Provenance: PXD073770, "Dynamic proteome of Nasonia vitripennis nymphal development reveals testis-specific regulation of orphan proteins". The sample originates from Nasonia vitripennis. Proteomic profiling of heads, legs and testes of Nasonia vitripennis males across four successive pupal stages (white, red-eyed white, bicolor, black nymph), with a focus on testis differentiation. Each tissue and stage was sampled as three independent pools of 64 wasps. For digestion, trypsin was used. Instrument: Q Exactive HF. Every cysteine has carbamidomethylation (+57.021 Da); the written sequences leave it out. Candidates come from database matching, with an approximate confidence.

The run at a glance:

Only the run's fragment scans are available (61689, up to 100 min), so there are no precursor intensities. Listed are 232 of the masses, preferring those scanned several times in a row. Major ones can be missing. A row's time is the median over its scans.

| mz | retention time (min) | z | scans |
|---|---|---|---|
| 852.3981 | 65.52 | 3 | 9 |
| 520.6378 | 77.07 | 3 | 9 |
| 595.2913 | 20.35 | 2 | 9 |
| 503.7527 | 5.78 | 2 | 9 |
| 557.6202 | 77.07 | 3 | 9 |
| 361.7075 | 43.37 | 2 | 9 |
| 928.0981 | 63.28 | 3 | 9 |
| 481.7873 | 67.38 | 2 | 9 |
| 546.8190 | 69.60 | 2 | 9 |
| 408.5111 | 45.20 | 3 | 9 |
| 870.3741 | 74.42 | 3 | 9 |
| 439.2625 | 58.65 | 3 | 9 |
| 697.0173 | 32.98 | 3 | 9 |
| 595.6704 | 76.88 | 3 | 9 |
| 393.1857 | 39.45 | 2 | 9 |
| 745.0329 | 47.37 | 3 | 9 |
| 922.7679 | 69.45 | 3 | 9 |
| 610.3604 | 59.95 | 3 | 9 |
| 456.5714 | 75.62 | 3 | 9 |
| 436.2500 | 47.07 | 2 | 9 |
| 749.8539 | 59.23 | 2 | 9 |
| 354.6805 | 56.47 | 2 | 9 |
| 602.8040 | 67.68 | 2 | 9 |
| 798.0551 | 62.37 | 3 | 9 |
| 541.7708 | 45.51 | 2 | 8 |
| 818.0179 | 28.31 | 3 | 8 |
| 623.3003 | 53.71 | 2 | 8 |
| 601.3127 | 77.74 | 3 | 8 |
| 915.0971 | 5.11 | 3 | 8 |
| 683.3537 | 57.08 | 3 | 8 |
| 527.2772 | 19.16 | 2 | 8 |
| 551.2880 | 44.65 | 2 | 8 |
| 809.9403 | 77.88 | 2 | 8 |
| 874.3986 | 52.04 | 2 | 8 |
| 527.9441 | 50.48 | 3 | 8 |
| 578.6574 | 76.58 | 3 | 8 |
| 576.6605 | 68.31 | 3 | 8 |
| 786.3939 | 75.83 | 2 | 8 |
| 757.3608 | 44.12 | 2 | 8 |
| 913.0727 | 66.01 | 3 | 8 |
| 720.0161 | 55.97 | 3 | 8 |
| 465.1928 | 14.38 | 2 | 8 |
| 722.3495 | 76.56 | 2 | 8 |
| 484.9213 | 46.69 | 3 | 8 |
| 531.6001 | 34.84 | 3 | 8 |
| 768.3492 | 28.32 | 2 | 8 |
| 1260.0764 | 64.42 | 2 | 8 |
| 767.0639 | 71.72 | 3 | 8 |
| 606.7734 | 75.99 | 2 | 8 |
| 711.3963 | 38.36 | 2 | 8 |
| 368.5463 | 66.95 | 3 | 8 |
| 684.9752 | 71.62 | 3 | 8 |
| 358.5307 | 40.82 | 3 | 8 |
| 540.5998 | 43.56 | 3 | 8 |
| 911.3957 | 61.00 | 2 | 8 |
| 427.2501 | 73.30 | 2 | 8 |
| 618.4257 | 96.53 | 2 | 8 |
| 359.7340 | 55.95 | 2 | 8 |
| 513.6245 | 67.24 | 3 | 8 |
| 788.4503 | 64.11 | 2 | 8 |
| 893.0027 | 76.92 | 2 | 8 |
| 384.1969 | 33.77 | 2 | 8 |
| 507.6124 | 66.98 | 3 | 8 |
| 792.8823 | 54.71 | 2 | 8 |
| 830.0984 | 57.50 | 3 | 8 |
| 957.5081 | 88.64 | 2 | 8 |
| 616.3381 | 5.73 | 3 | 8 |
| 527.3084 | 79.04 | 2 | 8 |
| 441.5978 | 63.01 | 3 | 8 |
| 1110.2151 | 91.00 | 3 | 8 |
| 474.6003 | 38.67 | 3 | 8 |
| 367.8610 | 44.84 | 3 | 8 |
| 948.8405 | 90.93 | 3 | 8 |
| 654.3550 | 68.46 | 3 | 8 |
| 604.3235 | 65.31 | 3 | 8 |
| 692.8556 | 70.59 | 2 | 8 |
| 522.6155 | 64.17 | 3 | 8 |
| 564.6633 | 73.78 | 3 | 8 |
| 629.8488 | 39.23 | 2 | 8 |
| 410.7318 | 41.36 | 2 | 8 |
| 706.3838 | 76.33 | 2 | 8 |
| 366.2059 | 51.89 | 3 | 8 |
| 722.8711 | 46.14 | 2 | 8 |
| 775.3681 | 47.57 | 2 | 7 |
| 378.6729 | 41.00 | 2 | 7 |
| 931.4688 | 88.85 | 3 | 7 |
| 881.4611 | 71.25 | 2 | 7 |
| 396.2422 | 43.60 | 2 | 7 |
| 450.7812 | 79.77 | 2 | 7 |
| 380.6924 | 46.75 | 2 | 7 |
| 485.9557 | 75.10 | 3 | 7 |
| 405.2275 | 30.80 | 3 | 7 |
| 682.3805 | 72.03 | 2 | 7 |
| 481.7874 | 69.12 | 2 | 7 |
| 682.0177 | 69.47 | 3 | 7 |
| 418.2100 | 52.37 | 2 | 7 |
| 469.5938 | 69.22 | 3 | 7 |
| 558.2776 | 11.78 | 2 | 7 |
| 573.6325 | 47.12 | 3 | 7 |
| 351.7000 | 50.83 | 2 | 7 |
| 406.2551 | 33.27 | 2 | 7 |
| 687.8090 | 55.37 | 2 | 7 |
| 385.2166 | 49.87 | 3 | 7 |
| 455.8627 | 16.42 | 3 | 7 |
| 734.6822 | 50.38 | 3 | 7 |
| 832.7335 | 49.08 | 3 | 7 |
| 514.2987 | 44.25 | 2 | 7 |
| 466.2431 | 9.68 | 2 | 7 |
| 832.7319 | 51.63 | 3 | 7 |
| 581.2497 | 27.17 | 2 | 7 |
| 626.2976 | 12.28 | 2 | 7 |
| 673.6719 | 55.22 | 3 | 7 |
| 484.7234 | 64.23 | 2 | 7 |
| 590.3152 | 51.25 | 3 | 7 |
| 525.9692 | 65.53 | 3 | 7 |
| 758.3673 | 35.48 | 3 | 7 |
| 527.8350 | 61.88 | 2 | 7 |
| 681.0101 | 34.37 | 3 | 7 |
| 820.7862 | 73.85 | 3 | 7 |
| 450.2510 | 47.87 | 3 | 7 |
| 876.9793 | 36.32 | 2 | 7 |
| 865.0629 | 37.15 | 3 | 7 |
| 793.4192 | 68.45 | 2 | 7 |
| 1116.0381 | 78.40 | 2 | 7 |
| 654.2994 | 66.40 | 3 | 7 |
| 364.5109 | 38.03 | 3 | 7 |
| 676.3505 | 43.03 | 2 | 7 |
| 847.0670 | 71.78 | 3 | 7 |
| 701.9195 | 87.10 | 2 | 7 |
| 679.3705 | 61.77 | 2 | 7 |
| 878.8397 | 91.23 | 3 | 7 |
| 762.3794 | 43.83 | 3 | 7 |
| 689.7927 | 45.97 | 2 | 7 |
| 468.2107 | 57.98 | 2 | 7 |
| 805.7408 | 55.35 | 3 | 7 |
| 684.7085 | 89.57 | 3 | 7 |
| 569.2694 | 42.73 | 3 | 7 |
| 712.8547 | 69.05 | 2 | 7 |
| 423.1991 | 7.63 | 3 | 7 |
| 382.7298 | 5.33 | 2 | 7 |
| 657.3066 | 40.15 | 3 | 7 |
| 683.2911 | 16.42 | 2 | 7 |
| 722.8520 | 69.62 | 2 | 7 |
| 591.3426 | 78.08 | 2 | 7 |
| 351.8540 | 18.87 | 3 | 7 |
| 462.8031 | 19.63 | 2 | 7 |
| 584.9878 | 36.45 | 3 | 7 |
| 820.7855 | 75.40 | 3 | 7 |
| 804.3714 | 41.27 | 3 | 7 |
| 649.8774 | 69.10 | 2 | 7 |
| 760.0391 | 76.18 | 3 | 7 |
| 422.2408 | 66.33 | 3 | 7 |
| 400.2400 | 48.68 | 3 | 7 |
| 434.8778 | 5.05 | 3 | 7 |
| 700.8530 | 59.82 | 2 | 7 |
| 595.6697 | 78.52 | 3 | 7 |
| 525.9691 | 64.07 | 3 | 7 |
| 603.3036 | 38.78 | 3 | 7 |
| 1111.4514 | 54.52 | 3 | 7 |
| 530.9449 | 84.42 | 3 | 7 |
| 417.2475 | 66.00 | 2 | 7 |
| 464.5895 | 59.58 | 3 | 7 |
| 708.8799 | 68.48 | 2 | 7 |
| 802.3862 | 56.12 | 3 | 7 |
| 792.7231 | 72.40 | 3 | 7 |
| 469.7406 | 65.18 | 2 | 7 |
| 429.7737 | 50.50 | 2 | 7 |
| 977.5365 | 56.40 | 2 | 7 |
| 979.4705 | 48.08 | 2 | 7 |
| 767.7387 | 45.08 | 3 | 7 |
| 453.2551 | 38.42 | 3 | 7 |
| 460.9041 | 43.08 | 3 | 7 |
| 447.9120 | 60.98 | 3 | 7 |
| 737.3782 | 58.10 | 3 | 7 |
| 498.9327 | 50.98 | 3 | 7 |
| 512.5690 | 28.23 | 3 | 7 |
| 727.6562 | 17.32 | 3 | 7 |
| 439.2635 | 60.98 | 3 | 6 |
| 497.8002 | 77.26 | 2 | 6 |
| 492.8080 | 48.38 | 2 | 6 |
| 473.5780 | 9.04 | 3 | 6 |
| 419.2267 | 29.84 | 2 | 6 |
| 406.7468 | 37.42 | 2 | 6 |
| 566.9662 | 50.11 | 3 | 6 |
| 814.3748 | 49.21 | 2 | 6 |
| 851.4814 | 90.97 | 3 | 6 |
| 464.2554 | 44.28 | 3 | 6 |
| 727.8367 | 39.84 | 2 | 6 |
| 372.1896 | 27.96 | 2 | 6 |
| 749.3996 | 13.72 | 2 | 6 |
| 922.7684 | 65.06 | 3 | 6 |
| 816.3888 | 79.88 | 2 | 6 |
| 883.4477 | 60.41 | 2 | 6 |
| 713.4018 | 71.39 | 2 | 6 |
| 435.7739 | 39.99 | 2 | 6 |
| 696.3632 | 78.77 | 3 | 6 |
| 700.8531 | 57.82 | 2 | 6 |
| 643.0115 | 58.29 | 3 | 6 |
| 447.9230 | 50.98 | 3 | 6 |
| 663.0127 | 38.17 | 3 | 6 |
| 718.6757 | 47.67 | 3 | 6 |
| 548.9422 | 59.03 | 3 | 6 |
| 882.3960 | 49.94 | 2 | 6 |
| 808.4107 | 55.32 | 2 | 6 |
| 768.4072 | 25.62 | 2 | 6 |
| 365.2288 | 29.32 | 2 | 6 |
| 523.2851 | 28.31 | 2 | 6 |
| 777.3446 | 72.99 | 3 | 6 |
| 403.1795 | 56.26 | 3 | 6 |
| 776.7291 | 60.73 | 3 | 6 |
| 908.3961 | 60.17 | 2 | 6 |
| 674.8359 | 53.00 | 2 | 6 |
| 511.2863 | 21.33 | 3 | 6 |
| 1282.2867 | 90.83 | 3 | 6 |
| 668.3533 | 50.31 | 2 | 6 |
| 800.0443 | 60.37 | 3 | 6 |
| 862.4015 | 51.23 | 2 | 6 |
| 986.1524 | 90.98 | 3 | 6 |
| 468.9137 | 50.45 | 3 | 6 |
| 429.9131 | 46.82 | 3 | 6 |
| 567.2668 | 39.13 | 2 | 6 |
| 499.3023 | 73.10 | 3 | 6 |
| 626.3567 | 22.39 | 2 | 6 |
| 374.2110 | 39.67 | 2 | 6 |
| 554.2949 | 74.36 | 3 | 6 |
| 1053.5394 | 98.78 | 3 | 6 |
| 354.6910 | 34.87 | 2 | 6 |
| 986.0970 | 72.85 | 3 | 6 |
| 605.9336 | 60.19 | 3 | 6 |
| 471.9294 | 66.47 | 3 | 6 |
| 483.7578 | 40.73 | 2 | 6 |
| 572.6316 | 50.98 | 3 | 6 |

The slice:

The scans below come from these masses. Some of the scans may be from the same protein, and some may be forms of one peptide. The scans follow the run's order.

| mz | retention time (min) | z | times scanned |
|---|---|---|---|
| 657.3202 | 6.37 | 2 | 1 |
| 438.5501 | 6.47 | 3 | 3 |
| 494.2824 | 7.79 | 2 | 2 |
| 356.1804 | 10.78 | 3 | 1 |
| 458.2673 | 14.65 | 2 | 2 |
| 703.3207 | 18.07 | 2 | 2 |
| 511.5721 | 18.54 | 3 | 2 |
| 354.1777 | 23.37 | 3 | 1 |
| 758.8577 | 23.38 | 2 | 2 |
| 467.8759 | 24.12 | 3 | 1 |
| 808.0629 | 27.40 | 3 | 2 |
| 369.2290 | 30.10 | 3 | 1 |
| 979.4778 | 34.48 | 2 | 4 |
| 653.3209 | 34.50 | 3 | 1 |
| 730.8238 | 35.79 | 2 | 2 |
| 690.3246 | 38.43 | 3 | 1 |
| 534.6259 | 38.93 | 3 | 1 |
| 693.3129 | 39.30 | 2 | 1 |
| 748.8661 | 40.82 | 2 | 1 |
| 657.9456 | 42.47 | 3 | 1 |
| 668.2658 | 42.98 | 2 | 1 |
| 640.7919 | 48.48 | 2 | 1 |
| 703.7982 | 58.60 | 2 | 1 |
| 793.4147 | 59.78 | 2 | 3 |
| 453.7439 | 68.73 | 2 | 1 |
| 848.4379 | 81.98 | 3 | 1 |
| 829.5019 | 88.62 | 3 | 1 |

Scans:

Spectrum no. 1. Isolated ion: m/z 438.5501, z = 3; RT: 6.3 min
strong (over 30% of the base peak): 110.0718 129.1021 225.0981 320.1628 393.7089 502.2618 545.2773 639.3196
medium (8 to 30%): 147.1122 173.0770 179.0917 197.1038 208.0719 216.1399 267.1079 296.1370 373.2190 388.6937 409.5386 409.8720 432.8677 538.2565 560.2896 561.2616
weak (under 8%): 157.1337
Peaks accounted for: 373.2190: y3 +TPR, 502.2618: y4 +E, 639.3196: y5 +H, 320.1628: y5^2, 388.6937: y6^2 +H, 545.2773: y9^2 +AIE, 409.5386: y10^3 +H, 225.0981: b2 +SH, 296.1370: b3 +A, 538.2565: b5 +IE, 561.2616: b10-H2O^2, 197.1038: a2, 267.1079: int EH, 110.0718: imm H, 409.8720: y10^3 13C
Sequence: SHAIEHHETPR - 99%
Protein: Ubiquitin carboxyl-terminal hydrolase (100123526, A0A7M7LMN9)

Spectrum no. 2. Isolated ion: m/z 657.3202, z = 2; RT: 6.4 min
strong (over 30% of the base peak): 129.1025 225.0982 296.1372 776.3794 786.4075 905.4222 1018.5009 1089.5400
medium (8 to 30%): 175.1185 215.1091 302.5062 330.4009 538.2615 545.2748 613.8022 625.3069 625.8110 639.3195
Same neutral mass as scan 1, in a different charge state and at about the same time. Recurring here: scan 1's b2, b3, b5, y5 and y9^2.
Peaks accounted for: 175.1185: y1 +R, 639.3195: y5, 776.3794: y6 +H, 905.4222: y7 +E, 1018.5009: y8 +I, 1089.5400: y9 +A, 545.2748: y9^2, 613.8022: y10^2 +H, 225.0982: b2 +SH, 296.1372: b3 +A, 538.2615: b5 +IE
Sequence: SHAIEHHETPR - 99%
Protein: Ubiquitin carboxyl-terminal hydrolase (100123526, A0A7M7LMN9)

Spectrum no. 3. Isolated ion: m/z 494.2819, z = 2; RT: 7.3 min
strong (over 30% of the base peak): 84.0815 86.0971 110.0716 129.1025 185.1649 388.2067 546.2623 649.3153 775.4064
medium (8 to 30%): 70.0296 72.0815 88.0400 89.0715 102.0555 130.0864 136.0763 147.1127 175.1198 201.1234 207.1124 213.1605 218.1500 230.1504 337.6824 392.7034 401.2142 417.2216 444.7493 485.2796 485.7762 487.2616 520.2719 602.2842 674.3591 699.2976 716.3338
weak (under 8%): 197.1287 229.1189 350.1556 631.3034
Peaks accounted for: 175.1198: y1 +R, 417.2216: y4 +NAG, 546.2623: y5 +E, 674.3591: y6 +K, 337.6824: y6^2, 775.4064: y7 +T, 388.2067: y7^2, 444.7493: y8^2 +I, 213.1605: b2 +VI, 185.1649: a2, 485.2796: parent-H2O^2, 230.1504: int TK, 72.0815: imm V, 84.0815: imm K-NH3, 86.0971: imm L/I, 102.0555: imm E
Sequence: VITKENAGR - 99%
Protein: glutamate dehydrogenase [NAD(P)(+)] (100123602, A0A7M7GH58)

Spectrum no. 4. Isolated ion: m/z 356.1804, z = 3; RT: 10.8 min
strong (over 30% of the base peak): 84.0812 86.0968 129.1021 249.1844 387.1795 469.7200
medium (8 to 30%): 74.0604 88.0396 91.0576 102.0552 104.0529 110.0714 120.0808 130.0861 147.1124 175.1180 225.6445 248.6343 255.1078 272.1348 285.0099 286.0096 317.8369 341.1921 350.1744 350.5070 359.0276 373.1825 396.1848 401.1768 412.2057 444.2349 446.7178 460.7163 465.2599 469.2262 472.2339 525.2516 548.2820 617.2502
Peaks accounted for: 147.1124: y1 +K, 74.0604: y1^2, 225.6445: y3^2 +RF, 317.8369: y7^3, 272.1348: b2 +DR, 401.1768: b3 +E, 617.2502: b5 +TD, 387.1795: b6^2 +R, 460.7163: b7^2 +F, 129.1021: y1-H2O, 130.0861: y1-NH3, 548.2820: y4-NH3, 255.1078: b2-NH3, 88.0396: a1, 373.1825: a3, 350.1744: parent-H2O^3, 350.5070: parent-NH3^3, 84.0812: imm K-NH3, 102.0552: imm E, 120.0808: imm F
Sequence: DRETDRFK - 99%
Protein: Eukaryotic translation initiation factor 4H (100114300, A0A7M7HD04)

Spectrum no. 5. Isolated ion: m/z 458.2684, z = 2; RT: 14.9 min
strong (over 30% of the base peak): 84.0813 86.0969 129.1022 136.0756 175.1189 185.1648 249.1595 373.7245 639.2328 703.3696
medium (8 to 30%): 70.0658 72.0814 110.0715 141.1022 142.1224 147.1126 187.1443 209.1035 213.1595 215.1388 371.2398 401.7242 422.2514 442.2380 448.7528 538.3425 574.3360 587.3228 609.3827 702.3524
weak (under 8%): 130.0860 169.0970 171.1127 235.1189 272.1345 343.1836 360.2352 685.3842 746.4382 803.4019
Peaks accounted for: 175.1189: y1 +R, 360.2352: y3 +GK, 574.3360: y5 +DV, 703.3696: y6 +E, 401.7242: y7^2 +V, 213.1595: b2 +LV, 343.1836: y6-H2O^2, 185.1648: a2, 72.0814: imm V, 84.0813: imm K-NH3, 86.0969: imm L/I
Sequence: LVEDVGKR - 95%
Protein: glutamate dehydrogenase [NAD(P)(+)] (100123602, A0A7M7GH58)

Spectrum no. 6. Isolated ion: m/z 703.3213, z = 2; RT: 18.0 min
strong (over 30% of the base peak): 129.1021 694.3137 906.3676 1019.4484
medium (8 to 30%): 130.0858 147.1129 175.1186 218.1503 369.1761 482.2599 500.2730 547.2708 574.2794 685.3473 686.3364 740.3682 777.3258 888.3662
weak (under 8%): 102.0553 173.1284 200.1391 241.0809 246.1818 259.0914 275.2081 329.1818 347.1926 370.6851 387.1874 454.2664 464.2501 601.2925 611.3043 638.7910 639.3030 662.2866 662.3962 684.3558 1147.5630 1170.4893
Peaks accounted for: 147.1129: y1 +K, 218.1503: y2 +A, 347.1926: y3 +E, 547.2708: y5 +AE, 662.2866: y6 +D, 777.3258: y7 +D, 906.3676: y8 +E, 1019.4484: y9 +I, 1147.5630: y10 +K, 574.2794: y10^2, 638.7910: y11^2 +E, 259.0914: b2 +EE, 387.1874: b3 +K, 500.2730: b4 +I, 129.1021: y1-H2O, 130.0858: y1-NH3, 200.1391: y2-H2O, 329.1818: y3-H2O, 888.3662: y8-H2O, 241.0809: b2-H2O, 369.1761: b3-H2O, 482.2599: b4-H2O, 611.3043: b5-H2O, 1170.4893: b10-H2O, 102.0553: a1, 694.3137: parent-H2O^2
Sequence: EEKIEDDAEEAK - 99%
Protein: Eukaryotic translation initiation factor 4H (100114300, A0A7M7HD04)

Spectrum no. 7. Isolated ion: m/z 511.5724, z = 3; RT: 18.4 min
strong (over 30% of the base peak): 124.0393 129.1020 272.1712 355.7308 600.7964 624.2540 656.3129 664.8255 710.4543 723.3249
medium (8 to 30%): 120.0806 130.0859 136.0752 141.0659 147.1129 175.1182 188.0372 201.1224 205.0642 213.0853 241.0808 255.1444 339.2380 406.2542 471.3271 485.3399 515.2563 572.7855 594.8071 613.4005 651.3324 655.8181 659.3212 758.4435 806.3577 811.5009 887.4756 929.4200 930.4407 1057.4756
Peaks accounted for: 175.1182: y1 +R, 272.1712: y2 +P, 515.2563: y5 +GGE, 930.4407: y10, 600.7964: y13^2 +GGR, 664.8255: y14^2 +Q, 205.0642: b2 +GM(+15.99), 255.1444: y2-NH3, 655.8181: y14-H2O^2, 656.3129: y14-NH3^2, 141.0659: b2-CH4SO, 120.0806: imm F
Sequence: GM(+15.99)QGGRPGGGFGGEPR - 90%
Protein: Eukaryotic translation initiation factor 4H (100114300, A0A7M7HD04)
Probable co-eluting peptide: M(+15.99)HGGGPAVTPGAPLKK [z=3] - 147.1129: y1, 485.3399: y4, 613.4005: y6, 624.2540: b7, 710.4543: y7, 723.3249: b8, 811.5009: y8

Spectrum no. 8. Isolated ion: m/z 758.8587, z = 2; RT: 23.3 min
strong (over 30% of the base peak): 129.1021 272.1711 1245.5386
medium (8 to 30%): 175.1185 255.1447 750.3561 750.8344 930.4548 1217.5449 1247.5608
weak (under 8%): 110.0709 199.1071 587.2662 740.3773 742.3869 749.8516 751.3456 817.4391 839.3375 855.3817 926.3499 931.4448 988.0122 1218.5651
Against scan 7, this peptide measures about 15.99 Da lighter. Shared peaks include that scan's y1, y2 and y10.
Peaks accounted for: 175.1185: y1 +R, 272.1711: y2 +P, 930.4548: y10, 587.2662: b6, 855.3817: b10, 1245.5386: b14, 255.1447: y2-NH3, 1217.5449: a14, 749.8516: parent-H2O^2, 750.3561: parent-NH3^2
Sequence: GMQGGRPGGGFGGEPR - 90%
Protein: Eukaryotic translation initiation factor 4H (100114300, A0A7M7HD04)

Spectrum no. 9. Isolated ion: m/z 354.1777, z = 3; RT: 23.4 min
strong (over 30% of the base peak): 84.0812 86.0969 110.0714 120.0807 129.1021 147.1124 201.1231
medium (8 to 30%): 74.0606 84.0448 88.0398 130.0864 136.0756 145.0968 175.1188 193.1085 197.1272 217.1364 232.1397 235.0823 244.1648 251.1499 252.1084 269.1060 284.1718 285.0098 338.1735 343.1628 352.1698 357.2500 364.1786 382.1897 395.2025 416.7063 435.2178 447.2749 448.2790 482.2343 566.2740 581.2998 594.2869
Peaks accounted for: 175.1188: y1 +R, 232.1397: y2 +G, 395.2025: y3 +Y, 482.2343: y4 +S, 581.2998: y5 +V, 416.7063: y7^2 +NH, 343.1628: b3 +DLN, 88.0398: a1, 201.1231: a2, 252.1084: int NH, 86.0969: imm L/I, 110.0714: imm H, 136.0756: imm Y
Sequence: DLNHVSYGR - 99%
Protein: glutamate dehydrogenase [NAD(P)(+)] (100123602, A0A7M7GH58)

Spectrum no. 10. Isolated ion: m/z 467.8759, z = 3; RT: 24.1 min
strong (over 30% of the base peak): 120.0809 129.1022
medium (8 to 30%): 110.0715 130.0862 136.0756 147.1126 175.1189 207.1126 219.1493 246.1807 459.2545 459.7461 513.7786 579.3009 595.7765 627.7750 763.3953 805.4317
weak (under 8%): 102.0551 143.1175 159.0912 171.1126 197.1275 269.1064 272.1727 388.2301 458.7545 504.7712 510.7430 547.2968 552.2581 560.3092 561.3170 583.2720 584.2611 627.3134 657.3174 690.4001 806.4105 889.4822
Peaks accounted for: 147.1126: y1 +K, 246.1807: y2 +V, 510.7430: y8^2, 584.2611: y9^2 +M(+15.99), 627.7750: y10^2 +S, 129.1022: y1-H2O, 130.0862: y1-NH3, 552.2581: y9-CH4SO^2, 595.7765: y10-CH4SO^2, 207.1126: a2, 102.0551: imm E, 120.0809: imm F
Sequence: FSM(+15.99)DVCRDEVK - 99%
Protein: glutamate dehydrogenase [NAD(P)(+)] (100123602, A0A7M7GH58)

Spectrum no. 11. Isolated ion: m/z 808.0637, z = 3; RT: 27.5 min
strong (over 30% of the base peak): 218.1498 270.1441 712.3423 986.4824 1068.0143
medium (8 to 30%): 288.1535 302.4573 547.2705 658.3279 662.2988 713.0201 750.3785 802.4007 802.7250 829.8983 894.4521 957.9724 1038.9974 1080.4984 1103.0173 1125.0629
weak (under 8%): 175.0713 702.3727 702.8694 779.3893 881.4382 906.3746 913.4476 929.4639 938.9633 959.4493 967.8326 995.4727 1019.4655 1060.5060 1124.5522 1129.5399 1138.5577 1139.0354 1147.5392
Compared with scan 6, this peptide measures about 1016.54 Da heavier. The peaks in common include scan 6's y2, y5, y6, y8, y9 and y10.
Peaks accounted for: 218.1498: y2 +AK, 547.2705: y5 +AEE, 662.2988: y6 +D, 906.3746: y8 +ED, 1019.4655: y9 +I, 1147.5392: y10 +K, 829.8983: y14^2, 929.4639: y16^2 +AK, 957.9724: y17^2 +G, 986.4824: y18^2 +G, 1068.0143: y19^2 +Y, 712.3423: y19^3, 1124.5522: y20^2 +I, 175.0713: b2 +SS, 288.1535: b3 +I, 702.3727: b13^2, 1103.0173: b20^2, 1129.5399: y10-H2O, 270.1441: b3-H2O, 702.8694: b13^2 13C, 1125.0629: y20^2 13C
Sequence: SSIYGGAKPREEKIEDDAEEAK - 99%
Protein: Eukaryotic translation initiation factor 4H (100114300, A0A7M7HD04)

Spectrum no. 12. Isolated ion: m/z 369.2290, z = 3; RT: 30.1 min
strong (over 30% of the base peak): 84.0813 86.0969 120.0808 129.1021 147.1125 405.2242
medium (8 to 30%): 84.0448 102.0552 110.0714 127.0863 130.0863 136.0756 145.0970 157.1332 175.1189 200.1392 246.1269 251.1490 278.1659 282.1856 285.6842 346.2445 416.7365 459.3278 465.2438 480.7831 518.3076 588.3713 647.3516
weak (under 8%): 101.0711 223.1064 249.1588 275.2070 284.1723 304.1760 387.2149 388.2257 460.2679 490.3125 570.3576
Peaks accounted for: 147.1125: y1 +K, 275.2070: y2 +K, 346.2445: y3 +A, 459.3278: y4 +L, 588.3713: y5 +E, 304.1760: b2 +RF, 405.2242: b3 +T, 518.3076: b4 +L, 647.3516: b5 +E, 129.1021: y1-H2O, 130.0863: y1-NH3, 570.3576: y5-H2O, 285.6842: y5-H2O^2, 387.2149: b3-H2O, 490.3125: a4, 200.1392: int AK, 84.0448: imm E-H2O, 84.0813: imm K-NH3, 86.0969: imm L/I, 102.0552: imm E, 120.0808: imm F
Sequence: RFTLELAKK - 99%
Protein: glutamate dehydrogenase [NAD(P)(+)] (100123602, A0A7M7GH58)

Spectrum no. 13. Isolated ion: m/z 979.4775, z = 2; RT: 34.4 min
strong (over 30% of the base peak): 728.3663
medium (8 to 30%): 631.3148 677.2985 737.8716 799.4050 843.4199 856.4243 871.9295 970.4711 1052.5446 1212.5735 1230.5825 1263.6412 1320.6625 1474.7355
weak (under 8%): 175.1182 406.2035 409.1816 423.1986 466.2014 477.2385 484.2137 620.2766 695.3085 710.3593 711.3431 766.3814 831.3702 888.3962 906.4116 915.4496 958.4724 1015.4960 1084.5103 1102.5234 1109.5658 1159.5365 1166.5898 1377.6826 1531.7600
Peaks accounted for: 175.1182: y1 +R, 406.2035: y4 +GSS, 477.2385: y5 +A, 631.3148: y7 +PG, 728.3663: y8 +P, 799.4050: y9 +A, 856.4243: y10 +G, 1052.5446: y12 +PV, 1109.5658: y13 +G, 1166.5898: y14 +G, 1263.6412: y15 +P, 1320.6625: y16 +G, 1377.6826: y17 +G, 1474.7355: y18 +P, 737.8716: y18^2, 1531.7600: y19 +G, 766.3814: y19^2, 843.4199: y21^2 +PG, 871.9295: y22^2 +G, 915.4496: y23^2 +S, 484.2137: b7, 695.3085: b10 +PGG, 906.4116: b13 +PGG, 1102.5234: b15 +PV, 1159.5365: b16 +G, 1230.5825: b17 +A, 710.3593: y8-H2O, 711.3431: y8-NH3, 409.1816: b6-H2O, 466.2014: b7-H2O, 620.2766: b9-H2O, 677.2985: b10-H2O, 831.3702: b12-H2O, 888.3962: b13-H2O, 1084.5103: b15-H2O, 1212.5735: b17-H2O, 970.4711: parent-H2O^2, 423.1986: int PGGPGG
Sequence: GASGPGGPGGPGGPVGAPPGAGSSR - 99%
Protein: Eukaryotic translation initiation factor 4H (100114300, A0A7M7HD04)

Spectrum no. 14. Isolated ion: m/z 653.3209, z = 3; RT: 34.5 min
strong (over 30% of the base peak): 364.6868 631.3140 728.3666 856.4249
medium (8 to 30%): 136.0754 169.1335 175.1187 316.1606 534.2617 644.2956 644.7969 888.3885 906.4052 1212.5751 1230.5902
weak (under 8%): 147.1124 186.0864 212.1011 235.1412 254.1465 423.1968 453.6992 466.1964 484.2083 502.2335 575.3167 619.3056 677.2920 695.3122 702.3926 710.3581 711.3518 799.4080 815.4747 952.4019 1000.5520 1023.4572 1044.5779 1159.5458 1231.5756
Same neutral mass as scan 13, at another charge and at about the same time. Shared peaks include that scan's b13, b16, b17, y1, y7, y8, y9 and y10.
Peaks accounted for: 175.1187: y1 +R, 534.2617: y6, 631.3140: y7 +P, 316.1606: y7^2, 728.3666: y8 +P, 364.6868: y8^2, 799.4080: y9 +A, 856.4249: y10 +G, 695.3122: b10, 906.4052: b13 +PGG, 1159.5458: b16 +PVG, 1230.5902: b17 +A, 710.3581: y8-H2O, 677.2920: b10-H2O, 888.3885: b13-H2O, 1212.5751: b17-H2O, 186.0864: int GAG, 212.1011: int GPG, 423.1968: int PGGPGG
Sequence: GASGPGGPGGPGGPVGAPPGAGSSR - 90%
Protein: Eukaryotic translation initiation factor 4H (100114300, A0A7M7HD04)

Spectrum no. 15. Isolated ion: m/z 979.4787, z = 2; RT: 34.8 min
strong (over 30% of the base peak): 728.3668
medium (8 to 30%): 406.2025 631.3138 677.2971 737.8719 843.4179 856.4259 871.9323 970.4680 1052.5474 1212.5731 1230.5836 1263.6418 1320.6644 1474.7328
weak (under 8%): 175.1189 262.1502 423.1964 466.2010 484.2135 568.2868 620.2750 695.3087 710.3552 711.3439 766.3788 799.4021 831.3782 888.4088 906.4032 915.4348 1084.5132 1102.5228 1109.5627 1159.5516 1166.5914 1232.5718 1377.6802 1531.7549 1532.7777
Same neutral mass as scan 14, at another charge and at about the same time. Shared peaks include that scan's b13, b16, b17, y1, y7, y8, y9 and y10.
Peaks accounted for: 175.1189: y1 +R, 262.1502: y2 +S, 406.2025: y4 +GS, 631.3138: y7 +PGA, 728.3668: y8 +P, 799.4021: y9 +A, 856.4259: y10 +G, 1052.5474: y12 +PV, 1109.5627: y13 +G, 1166.5914: y14 +G, 1263.6418: y15 +P, 1320.6644: y16 +G, 1377.6802: y17 +G, 1474.7328: y18 +P, 737.8719: y18^2, 1531.7549: y19 +G, 766.3788: y19^2, 843.4179: y21^2 +PG, 871.9323: y22^2 +G, 484.2135: b7, 695.3087: b10 +PGG, 906.4032: b13 +PGG, 1102.5228: b15 +PV, 1159.5516: b16 +G, 1230.5836: b17 +A, 710.3552: y8-H2O, 711.3439: y8-NH3, 466.2010: b7-H2O, 620.2750: b9-H2O, 677.2971: b10-H2O, 831.3782: b12-H2O, 1084.5132: b15-H2O, 1212.5731: b17-H2O, 970.4680: parent-H2O^2, 423.1964: int PGGPGG
Sequence: GASGPGGPGGPGGPVGAPPGAGSSR - 99%
Protein: Eukaryotic translation initiation factor 4H (100114300, A0A7M7HD04)

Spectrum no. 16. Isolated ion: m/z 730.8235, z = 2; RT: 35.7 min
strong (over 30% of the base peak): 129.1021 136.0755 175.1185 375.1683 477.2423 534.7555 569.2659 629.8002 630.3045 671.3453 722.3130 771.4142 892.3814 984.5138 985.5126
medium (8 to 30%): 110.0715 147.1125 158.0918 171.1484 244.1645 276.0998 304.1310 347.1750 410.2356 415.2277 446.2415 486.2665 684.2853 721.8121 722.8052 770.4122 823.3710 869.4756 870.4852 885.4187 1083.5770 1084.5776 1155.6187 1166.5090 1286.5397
Peaks accounted for: 175.1185: y1 +R, 569.2659: y5, 477.2423: y8^2 +LRD, 534.7555: y9^2 +D, 892.3814: b8, 158.0918: y1-NH3, 823.3710: y7-NH3, 1166.5090: y10-NH3, 721.8121: parent-H2O^2, 722.3130: parent-NH3^2, 136.0755: imm Y
Sequence: GGYDDLRDYSGSR - 90%
Protein: Eukaryotic translation initiation factor 4H (100114300, A0A7M7HD04)
Probable co-eluting peptide: VGM(+15.99)AVDVVGQAGNPK [z=2] - 147.1125: y1, 244.1645: y2, 304.1310: b3, 375.1683: b4, 415.2277: y4, 486.2665: y5, 671.3453: y7, 770.4122: y8, 869.4756: y9, 984.5138: y10, 1083.5770: y11

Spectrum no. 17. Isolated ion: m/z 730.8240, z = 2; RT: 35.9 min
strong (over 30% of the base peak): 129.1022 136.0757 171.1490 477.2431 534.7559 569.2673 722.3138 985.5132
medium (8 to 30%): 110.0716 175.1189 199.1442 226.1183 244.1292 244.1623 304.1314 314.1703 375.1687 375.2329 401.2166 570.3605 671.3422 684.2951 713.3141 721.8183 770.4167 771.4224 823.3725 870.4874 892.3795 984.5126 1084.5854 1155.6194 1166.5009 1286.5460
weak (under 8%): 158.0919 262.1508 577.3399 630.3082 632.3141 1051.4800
Same precursor as scan 16 and at about the same time. The peaks in common include scan 16's b8, y1, y5, y8^2 and y9^2.
Peaks accounted for: 175.1189: y1 +R, 262.1508: y2 +S, 569.2673: y5 +YSG, 684.2951: y6 +D, 477.2431: y8^2 +LR, 534.7559: y9^2 +D, 892.3795: b8, 158.0919: y1-NH3, 823.3725: y7-NH3, 1051.4800: y9-NH3, 1166.5009: y10-NH3, 721.8183: parent-H2O^2, 722.3138: parent-NH3^2, 136.0757: imm Y
Sequence: GGYDDLRDYSGSR - 99%
Protein: Eukaryotic translation initiation factor 4H (100114300, A0A7M7HD04)
Probable co-eluting peptide: VGM(+15.99)AVDVVGQAGNPK [z=2] - 304.1314: b3, 375.1687: b4, 671.3422: y7, 770.4167: y8, 984.5126: y10

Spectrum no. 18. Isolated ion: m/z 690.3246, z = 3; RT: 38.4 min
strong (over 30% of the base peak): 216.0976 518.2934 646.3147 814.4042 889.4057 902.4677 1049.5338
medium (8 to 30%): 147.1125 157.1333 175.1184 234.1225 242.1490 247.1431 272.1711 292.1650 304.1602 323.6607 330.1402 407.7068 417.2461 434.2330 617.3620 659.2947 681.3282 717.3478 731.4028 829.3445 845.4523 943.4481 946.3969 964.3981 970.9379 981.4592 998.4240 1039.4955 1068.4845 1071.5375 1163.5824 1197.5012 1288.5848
Peaks accounted for: 175.1184: y1 +R, 434.2330: y4 +TTG, 646.3147: y6 +PD, 323.6607: y6^2, 717.3478: y7 +A, 814.4042: y8 +P, 407.7068: y8^2, 943.4481: y9 +E, 1071.5375: y10 +K, 889.4057: y16^2, 970.9379: y17^2 +Y, 292.1650: b2 +KY, 998.4240: b8
Sequence: KYPEDSFMKEPAPDTTGR - 99%
Protein: Eukaryotic translation initiation factor 4H (100114300, A0A7M7HD04)
Probable co-eluting peptide: TNNFGNNVTIER [z=2] - 216.0976: b2, 304.1602: y2, 330.1402: b3, 417.2461: y3, 518.2934: y4, 617.3620: y5, 731.4028: y6, 902.4677: y8, 1049.5338: y9, 1163.5824: y10

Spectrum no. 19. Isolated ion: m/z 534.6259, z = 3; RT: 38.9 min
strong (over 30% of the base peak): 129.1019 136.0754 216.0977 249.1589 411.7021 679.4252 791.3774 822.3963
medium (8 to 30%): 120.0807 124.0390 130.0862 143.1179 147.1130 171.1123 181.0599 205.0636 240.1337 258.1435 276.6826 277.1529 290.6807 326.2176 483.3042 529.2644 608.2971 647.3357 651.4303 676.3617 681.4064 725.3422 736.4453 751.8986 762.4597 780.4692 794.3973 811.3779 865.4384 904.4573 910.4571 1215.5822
Peaks accounted for: 147.1130: y1 +K, 725.3422: y6, 822.3963: y7 +P, 411.7021: y7^2, 751.8986: y14^2, 483.3042: b5, 290.6807: b6^2 +P, 679.4252: b7 +V, 780.4692: b8 +T, 130.0862: y1-NH3, 258.1435: y2-NH3, 762.4597: b8-H2O, 129.1019: a2, 651.4303: a7, 120.0807: imm F
Sequence: VGGRIPVTPSESFQK - 99%
Protein: glutamate dehydrogenase [NAD(P)(+)] (100123602, A0A7M7GH58)

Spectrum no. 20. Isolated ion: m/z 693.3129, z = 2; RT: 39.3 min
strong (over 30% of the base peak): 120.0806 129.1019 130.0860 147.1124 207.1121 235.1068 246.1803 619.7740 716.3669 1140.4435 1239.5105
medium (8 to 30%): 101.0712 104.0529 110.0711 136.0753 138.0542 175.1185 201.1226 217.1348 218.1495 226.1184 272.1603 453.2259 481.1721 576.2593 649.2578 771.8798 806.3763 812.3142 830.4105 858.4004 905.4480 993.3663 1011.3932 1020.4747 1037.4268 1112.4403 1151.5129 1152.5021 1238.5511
Relative to scan 10, the neutral mass is about 15.99 Da lighter. The peaks in common include scan 10's y1 and y2. Moved by the same mass, divided by the ion's charge: that scan's y9^2 to 576.2593, y10^2 to 619.7740.
Peaks accounted for: 147.1124: y1 +K, 246.1803: y2 +V, 806.3763: y6, 905.4480: y7 +V, 453.2259: y7^2, 1020.4747: y8 +D, 1151.5129: y9 +M, 576.2593: y9^2, 1238.5511: y10 +S, 619.7740: y10^2, 235.1068: b2 +FS, 481.1721: b4 +MD, 1011.3932: b8, 1140.4435: b9 +E, 1239.5105: b10 +V, 129.1019: y1-H2O, 130.0860: y1-NH3, 207.1121: a2, 1112.4403: a9, 104.0529: imm M, 120.0806: imm F
Sequence: FSMDVCRDEVK - 99%
Protein: glutamate dehydrogenase [NAD(P)(+)] (100123602, A0A7M7GH58)

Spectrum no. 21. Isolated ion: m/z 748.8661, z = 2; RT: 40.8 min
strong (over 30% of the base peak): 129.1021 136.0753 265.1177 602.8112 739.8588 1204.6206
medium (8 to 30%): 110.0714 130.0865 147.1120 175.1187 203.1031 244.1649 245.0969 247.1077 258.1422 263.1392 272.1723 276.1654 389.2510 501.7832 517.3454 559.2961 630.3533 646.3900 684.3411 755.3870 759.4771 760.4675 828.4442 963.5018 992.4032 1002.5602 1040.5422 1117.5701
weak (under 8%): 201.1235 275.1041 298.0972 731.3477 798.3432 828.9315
Peaks accounted for: 175.1187: y1 +R, 276.1654: y2 +T, 389.2510: y3 +I, 517.3454: y4 +K, 646.3900: y5 +E, 759.4771: y6 +L, 1002.5602: y8 +NE, 501.7832: y8^2, 1117.5701: y9 +D, 559.2961: y9^2, 1204.6206: y10 +S, 602.8112: y10^2, 684.3411: y11^2 +Y, 275.1041: b2-H2O, 265.1177: a2, 739.8588: parent-H2O^2, 136.0753: imm Y
Sequence: EYSDNELEKITR - 99%
Protein: glutamate dehydrogenase [NAD(P)(+)] (100123602, A0A7M7GH58)

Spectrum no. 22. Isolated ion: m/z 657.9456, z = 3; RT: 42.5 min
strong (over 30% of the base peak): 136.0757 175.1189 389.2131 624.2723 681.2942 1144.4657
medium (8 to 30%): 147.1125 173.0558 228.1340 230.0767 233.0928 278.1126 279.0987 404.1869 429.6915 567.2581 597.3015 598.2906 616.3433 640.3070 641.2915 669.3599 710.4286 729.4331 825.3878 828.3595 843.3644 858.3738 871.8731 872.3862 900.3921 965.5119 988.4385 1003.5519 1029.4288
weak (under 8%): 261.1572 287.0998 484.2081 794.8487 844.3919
Peaks accounted for: 175.1189: y1 +R, 404.1869: y3 +ND, 567.2581: y4 +Y, 624.2723: y5 +G, 681.2942: y6 +G, 828.3595: y7 +F, 794.8487: y14^2, 843.3644: y15^2 +P, 871.8731: y16^2 +G, 900.3921: y17^2 +G, 173.0558: b2 +DG, 230.0767: b3 +G, 287.0998: b4 +G, 1029.4288: b11, 1144.4657: b12 +D, 278.1126: int YN, 136.0757: imm Y
Sequence: DGGGPPRGYGDDFGGYNDR - 99%
Protein: Eukaryotic translation initiation factor 4H (100114300, A0A7M7HD04)

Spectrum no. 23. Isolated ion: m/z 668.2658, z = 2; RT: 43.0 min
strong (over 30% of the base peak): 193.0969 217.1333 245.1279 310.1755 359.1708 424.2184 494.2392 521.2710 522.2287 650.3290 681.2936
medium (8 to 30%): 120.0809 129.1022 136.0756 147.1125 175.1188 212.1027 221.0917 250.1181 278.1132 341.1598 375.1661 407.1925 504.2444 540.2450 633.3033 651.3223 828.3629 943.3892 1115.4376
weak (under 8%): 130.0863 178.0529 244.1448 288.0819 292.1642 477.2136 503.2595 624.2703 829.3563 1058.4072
Compared with scan 22, the neutral mass is about 636.30 Da lighter. Shared peaks include that scan's y1, y5, y6 and y7.
Peaks accounted for: 175.1188: y1 +R, 624.2703: y5, 681.2936: y6 +G, 828.3629: y7 +F, 943.3892: y8 +D, 1058.4072: y9 +D, 1115.4376: y10 +G, 221.0917: b2 +GY, 278.1132: b3 +G, 193.0969: a2, 250.1181: a3, 288.0819: int GDD, 120.0809: imm F, 136.0756: imm Y
Sequence: GYGDDFGGYNDR - 99%
Protein: Eukaryotic translation initiation factor 4H (100114300, A0A7M7HD04)

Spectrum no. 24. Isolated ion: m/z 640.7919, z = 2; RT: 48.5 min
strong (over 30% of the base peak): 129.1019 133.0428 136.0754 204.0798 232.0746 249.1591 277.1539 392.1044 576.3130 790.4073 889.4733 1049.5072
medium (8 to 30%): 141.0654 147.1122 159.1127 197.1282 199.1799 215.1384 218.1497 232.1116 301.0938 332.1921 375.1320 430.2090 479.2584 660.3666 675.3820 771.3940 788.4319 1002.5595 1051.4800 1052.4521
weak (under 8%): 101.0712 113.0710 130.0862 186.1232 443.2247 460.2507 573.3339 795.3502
Peaks accounted for: 147.1122: y1 +K, 218.1497: y2 +A, 332.1921: y4 +GG, 479.2584: y5 +F, 576.3130: y6 +P, 675.3820: y7 +V, 790.4073: y8 +D, 889.4733: y9 +V, 1049.5072: y10 +C, 232.0746: b2 +CA, 392.1044: b3 +C, 129.1019: y1-H2O, 130.0862: y1-NH3, 133.0428: a1, 204.0798: a2, 197.1282: int VP, 375.1320: int CVD, 430.2090: int PFGGA
Sequence: CACVDVPFGGAK - 99%
Protein: glutamate dehydrogenase [NAD(P)(+)] (100123602, A0A7M7GH58)
Probable co-eluting peptide: LYITQSLQNAK [z=2] - 277.1539: b2, 460.2507: y4, 573.3339: y5, 660.3666: y6, 1002.5595: y9

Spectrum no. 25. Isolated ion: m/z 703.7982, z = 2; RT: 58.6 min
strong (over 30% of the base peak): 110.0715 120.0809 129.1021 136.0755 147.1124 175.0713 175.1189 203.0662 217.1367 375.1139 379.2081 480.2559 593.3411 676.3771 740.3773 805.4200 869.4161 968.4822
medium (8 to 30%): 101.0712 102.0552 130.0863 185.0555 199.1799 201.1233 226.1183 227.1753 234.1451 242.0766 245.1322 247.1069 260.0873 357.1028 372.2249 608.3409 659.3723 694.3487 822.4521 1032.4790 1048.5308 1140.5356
Peaks accounted for: 175.1189: y1 +R, 379.2081: y3 +GF, 480.2559: y4 +T, 593.3411: y5 +I, 740.3773: y6 +M(+15.99), 869.4161: y7 +E, 1032.4790: y8 +Y, 203.0662: b2 +DS, 260.0873: b3 +G, 375.1139: b4 +D, 676.3771: y6-CH4SO, 805.4200: y7-CH4SO, 968.4822: y8-CH4SO, 1140.5356: y10-CH4SO, 185.0555: b2-H2O, 242.0766: b3-H2O, 357.1028: b4-H2O, 175.0713: a2, 102.0552: imm E, 120.0809: imm F, 136.0755: imm Y
Sequence: DSGDYEM(+15.99)ITGFR - 99%
Protein: glutamate dehydrogenase [NAD(P)(+)] (100123602, A0A7M7GH58)

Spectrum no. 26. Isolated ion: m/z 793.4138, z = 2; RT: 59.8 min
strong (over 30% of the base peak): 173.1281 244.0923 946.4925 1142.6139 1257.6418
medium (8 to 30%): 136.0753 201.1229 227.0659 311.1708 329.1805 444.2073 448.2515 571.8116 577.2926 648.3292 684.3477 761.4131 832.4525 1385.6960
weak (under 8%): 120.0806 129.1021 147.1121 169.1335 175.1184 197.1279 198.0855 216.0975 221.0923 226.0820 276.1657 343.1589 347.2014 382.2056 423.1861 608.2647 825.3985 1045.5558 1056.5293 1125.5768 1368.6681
Peaks accounted for: 175.1184: y1 +R, 276.1657: y2 +T, 347.2014: y3 +A, 448.2515: y4 +T, 577.2926: y5 +E, 648.3292: y6 +A, 761.4131: y7 +L, 832.4525: y8 +A, 946.4925: y9 +N, 1045.5558: y10 +V, 1142.6139: y11 +P, 571.8116: y11^2, 1257.6418: y12 +D, 1385.6960: y13 +Q, 201.1229: b2 +TV, 329.1805: b3 +Q, 444.2073: b4 +D, 1125.5768: y11-NH3, 1368.6681: y13-NH3, 684.3477: y13-H2O^2, 311.1708: b3-H2O, 173.1281: a2, 169.1335: int PV-CO, 197.1279: int PV, 216.0975: int QD-CO, 244.0923: int QD, 343.1589: int VQD, 382.2056: int PVNA
Sequence: TVQDPVNALAETATR - 99%
Protein: Eukaryotic translation initiation factor 4H (100114300, A0A7M7HD04)

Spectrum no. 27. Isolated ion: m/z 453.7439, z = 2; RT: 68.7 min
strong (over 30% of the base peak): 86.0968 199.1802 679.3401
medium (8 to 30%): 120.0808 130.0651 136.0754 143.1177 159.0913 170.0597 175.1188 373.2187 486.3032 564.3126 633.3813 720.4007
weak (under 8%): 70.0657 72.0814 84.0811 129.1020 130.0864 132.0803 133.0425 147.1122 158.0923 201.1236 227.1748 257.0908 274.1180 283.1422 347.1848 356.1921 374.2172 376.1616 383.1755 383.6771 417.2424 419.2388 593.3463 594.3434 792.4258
Peaks accounted for: 175.1188: y1 +R, 373.2187: y3 +PT, 486.3032: y4 +L, 720.4007: y6 +SF, 274.1180: b2 +WS, 158.0923: y1-NH3, 356.1921: y3-NH3, 70.0657: imm P, 86.0968: imm L/I, 120.0808: imm F, 159.0913: imm W
Sequence: WSFLPTR - 99%
Protein: Ubiquitin carboxyl-terminal hydrolase (100123526, A0A7M7LMN9)
Probable co-eluting peptide: LIDFLER [z=2] - 227.1748: b2, 417.2424: y3, 564.3126: y4, 679.3401: y5, 792.4258: y6

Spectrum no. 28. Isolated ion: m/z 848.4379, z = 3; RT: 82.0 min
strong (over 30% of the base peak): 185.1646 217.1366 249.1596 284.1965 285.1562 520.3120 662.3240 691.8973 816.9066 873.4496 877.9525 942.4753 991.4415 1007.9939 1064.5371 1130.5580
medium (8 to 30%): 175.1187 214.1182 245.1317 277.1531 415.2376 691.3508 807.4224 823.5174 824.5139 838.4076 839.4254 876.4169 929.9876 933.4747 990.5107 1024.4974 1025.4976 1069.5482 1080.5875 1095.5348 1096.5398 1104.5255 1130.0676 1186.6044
Peaks accounted for: 175.1187: y1 +R, 691.8973: y11^2, 877.9525: y14^2 +PCD, 942.4753: y15^2 +E, 1007.9939: y16^2 +M, 1064.5371: y17^2 +L, 1186.6044: y19^2 +LM, 284.1965: b3 +GIL, 415.2376: b4 +M, 933.4747: y15-H2O^2
Sequence: GILMLMEPCDHILETTFPLRR selected as M+1 - 90%
Protein: glutamate dehydrogenase [NAD(P)(+)] (100123602, A0A7M7GH58)

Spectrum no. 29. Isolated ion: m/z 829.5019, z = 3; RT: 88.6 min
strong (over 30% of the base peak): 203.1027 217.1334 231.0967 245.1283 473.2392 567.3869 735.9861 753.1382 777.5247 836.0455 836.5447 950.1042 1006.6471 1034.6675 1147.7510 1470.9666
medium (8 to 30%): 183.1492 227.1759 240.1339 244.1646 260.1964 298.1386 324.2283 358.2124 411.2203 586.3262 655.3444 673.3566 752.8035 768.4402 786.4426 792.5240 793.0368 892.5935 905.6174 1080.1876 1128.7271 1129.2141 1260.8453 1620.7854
Peaks accounted for: 260.1964: y2 +LK, 567.3869: y5 +PPI, 777.5247: y7 +PL, 905.6174: y8 +K, 1034.6675: y9 +E, 1147.7510: y10 +I, 1260.8453: y11 +L, 1470.9666: y13 +PI, 735.9861: y13^2, 792.5240: y14^2 +L, 836.0455: y15^2 +S, 892.5935: y16^2 +L, 950.1042: y17^2 +D, 1006.6471: y18^2 +L, 1080.1876: y19^2 +F, 752.8035: y20^3 +P, 231.0967: b2 +TE, 203.1027: a2, 217.1334: int PF-CO, 227.1759: int IL, 245.1283: int PF, 324.2283: int LPI, 358.2124: int PFL, 473.2392: int PFLD, 586.3262: int PFLDL, 673.3566: int PFLDLS, 753.1382: y20^3 13C, 836.5447: y15^2 13C
Sequence: TEPFLDLSLPILIEKPLPPILK - 99%
Protein: Ubiquitin carboxyl-terminal hydrolase (100123526, A0A7M7LMN9)

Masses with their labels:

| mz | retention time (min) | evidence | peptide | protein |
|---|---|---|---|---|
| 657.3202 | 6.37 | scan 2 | SHAIEHHETPR | Ubiquitin carboxyl-terminal hydrolase (A0A7M7LMN9) |
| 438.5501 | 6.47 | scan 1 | SHAIEHHETPR | Ubiquitin carboxyl-terminal hydrolase (A0A7M7LMN9) |
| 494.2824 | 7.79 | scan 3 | VITKENAGR | glutamate dehydrogenase [NAD(P)(+)] (A0A7M7GH58) |
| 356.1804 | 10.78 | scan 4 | DRETDRFK | Eukaryotic translation initiation factor 4H (A0A7M7HD04) |
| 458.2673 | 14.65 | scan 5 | LVEDVGKR | glutamate dehydrogenase [NAD(P)(+)] (A0A7M7GH58) |
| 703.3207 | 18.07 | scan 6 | EEKIEDDAEEAK | Eukaryotic translation initiation factor 4H (A0A7M7HD04) |
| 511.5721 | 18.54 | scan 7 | GM(+15.99)QGGRPGGGFGGEPR | Eukaryotic translation initiation factor 4H (A0A7M7HD04) |
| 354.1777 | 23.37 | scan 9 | DLNHVSYGR | glutamate dehydrogenase [NAD(P)(+)] (A0A7M7GH58) |
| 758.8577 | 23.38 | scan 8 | GMQGGRPGGGFGGEPR | Eukaryotic translation initiation factor 4H (A0A7M7HD04) |
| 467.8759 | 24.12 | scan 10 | FSM(+15.99)DVCRDEVK | glutamate dehydrogenase [NAD(P)(+)] (A0A7M7GH58) |
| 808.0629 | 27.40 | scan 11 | SSIYGGAKPREEKIEDDAEEAK | Eukaryotic translation initiation factor 4H (A0A7M7HD04) |
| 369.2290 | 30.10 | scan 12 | RFTLELAKK | glutamate dehydrogenase [NAD(P)(+)] (A0A7M7GH58) |
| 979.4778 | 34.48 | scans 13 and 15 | GASGPGGPGGPGGPVGAPPGAGSSR | Eukaryotic translation initiation factor 4H (A0A7M7HD04) |
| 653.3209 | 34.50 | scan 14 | GASGPGGPGGPGGPVGAPPGAGSSR | Eukaryotic translation initiation factor 4H (A0A7M7HD04) |
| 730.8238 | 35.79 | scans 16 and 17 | GGYDDLRDYSGSR | Eukaryotic translation initiation factor 4H (A0A7M7HD04) |
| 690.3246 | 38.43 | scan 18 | KYPEDSFMKEPAPDTTGR | Eukaryotic translation initiation factor 4H (A0A7M7HD04) |
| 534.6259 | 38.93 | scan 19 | VGGRIPVTPSESFQK | glutamate dehydrogenase [NAD(P)(+)] (A0A7M7GH58) |
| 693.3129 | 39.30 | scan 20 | FSMDVCRDEVK | glutamate dehydrogenase [NAD(P)(+)] (A0A7M7GH58) |
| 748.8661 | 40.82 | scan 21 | EYSDNELEKITR | glutamate dehydrogenase [NAD(P)(+)] (A0A7M7GH58) |
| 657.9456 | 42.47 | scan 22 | DGGGPPRGYGDDFGGYNDR | Eukaryotic translation initiation factor 4H (A0A7M7HD04) |
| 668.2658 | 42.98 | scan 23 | GYGDDFGGYNDR | Eukaryotic translation initiation factor 4H (A0A7M7HD04) |
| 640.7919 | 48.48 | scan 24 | CACVDVPFGGAK | glutamate dehydrogenase [NAD(P)(+)] (A0A7M7GH58) |
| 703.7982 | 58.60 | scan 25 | DSGDYEM(+15.99)ITGFR | glutamate dehydrogenase [NAD(P)(+)] (A0A7M7GH58) |
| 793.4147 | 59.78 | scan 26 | TVQDPVNALAETATR | Eukaryotic translation initiation factor 4H (A0A7M7HD04) |
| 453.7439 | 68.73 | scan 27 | WSFLPTR | Ubiquitin carboxyl-terminal hydrolase (A0A7M7LMN9) |
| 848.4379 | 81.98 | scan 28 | GILMLMEPCDHILETTFPLRR selected as M+1 | glutamate dehydrogenase [NAD(P)(+)] (A0A7M7GH58) |
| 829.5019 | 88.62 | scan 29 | TEPFLDLSLPILIEKPLPPILK | Ubiquitin carboxyl-terminal hydrolase (A0A7M7LMN9) |

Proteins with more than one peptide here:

- Scans 1, 2, 27 and 29: 3 peptides of Ubiquitin carboxyl-terminal hydrolase (100123526, A0A7M7LMN9). These scans cover residues 99-109, 387-408 and 845-851 of its 917 residues.
- Scans 3, 5, 9, 10, 12, 19, 20, 21, 24, 25 and 28: 10 peptides of glutamate dehydrogenase [NAD(P)(+)] (100123602, A0A7M7GH58). These scans cover residues 73-80, 94-126, 142-152, 162-173, 182-202, 378-386, 436-444 and 472-486 of its 548 residues.
- Scans 4, 6, 7, 8, 11, 13, 14, 15, 16, 17, 18, 22, 23 and 26: 10 peptides of Eukaryotic translation initiation factor 4H (100114300, A0A7M7HD04). These scans cover residues 5-17, 61-68, 132-166, 191-215, 228-245 and 254-290 of its 290 residues.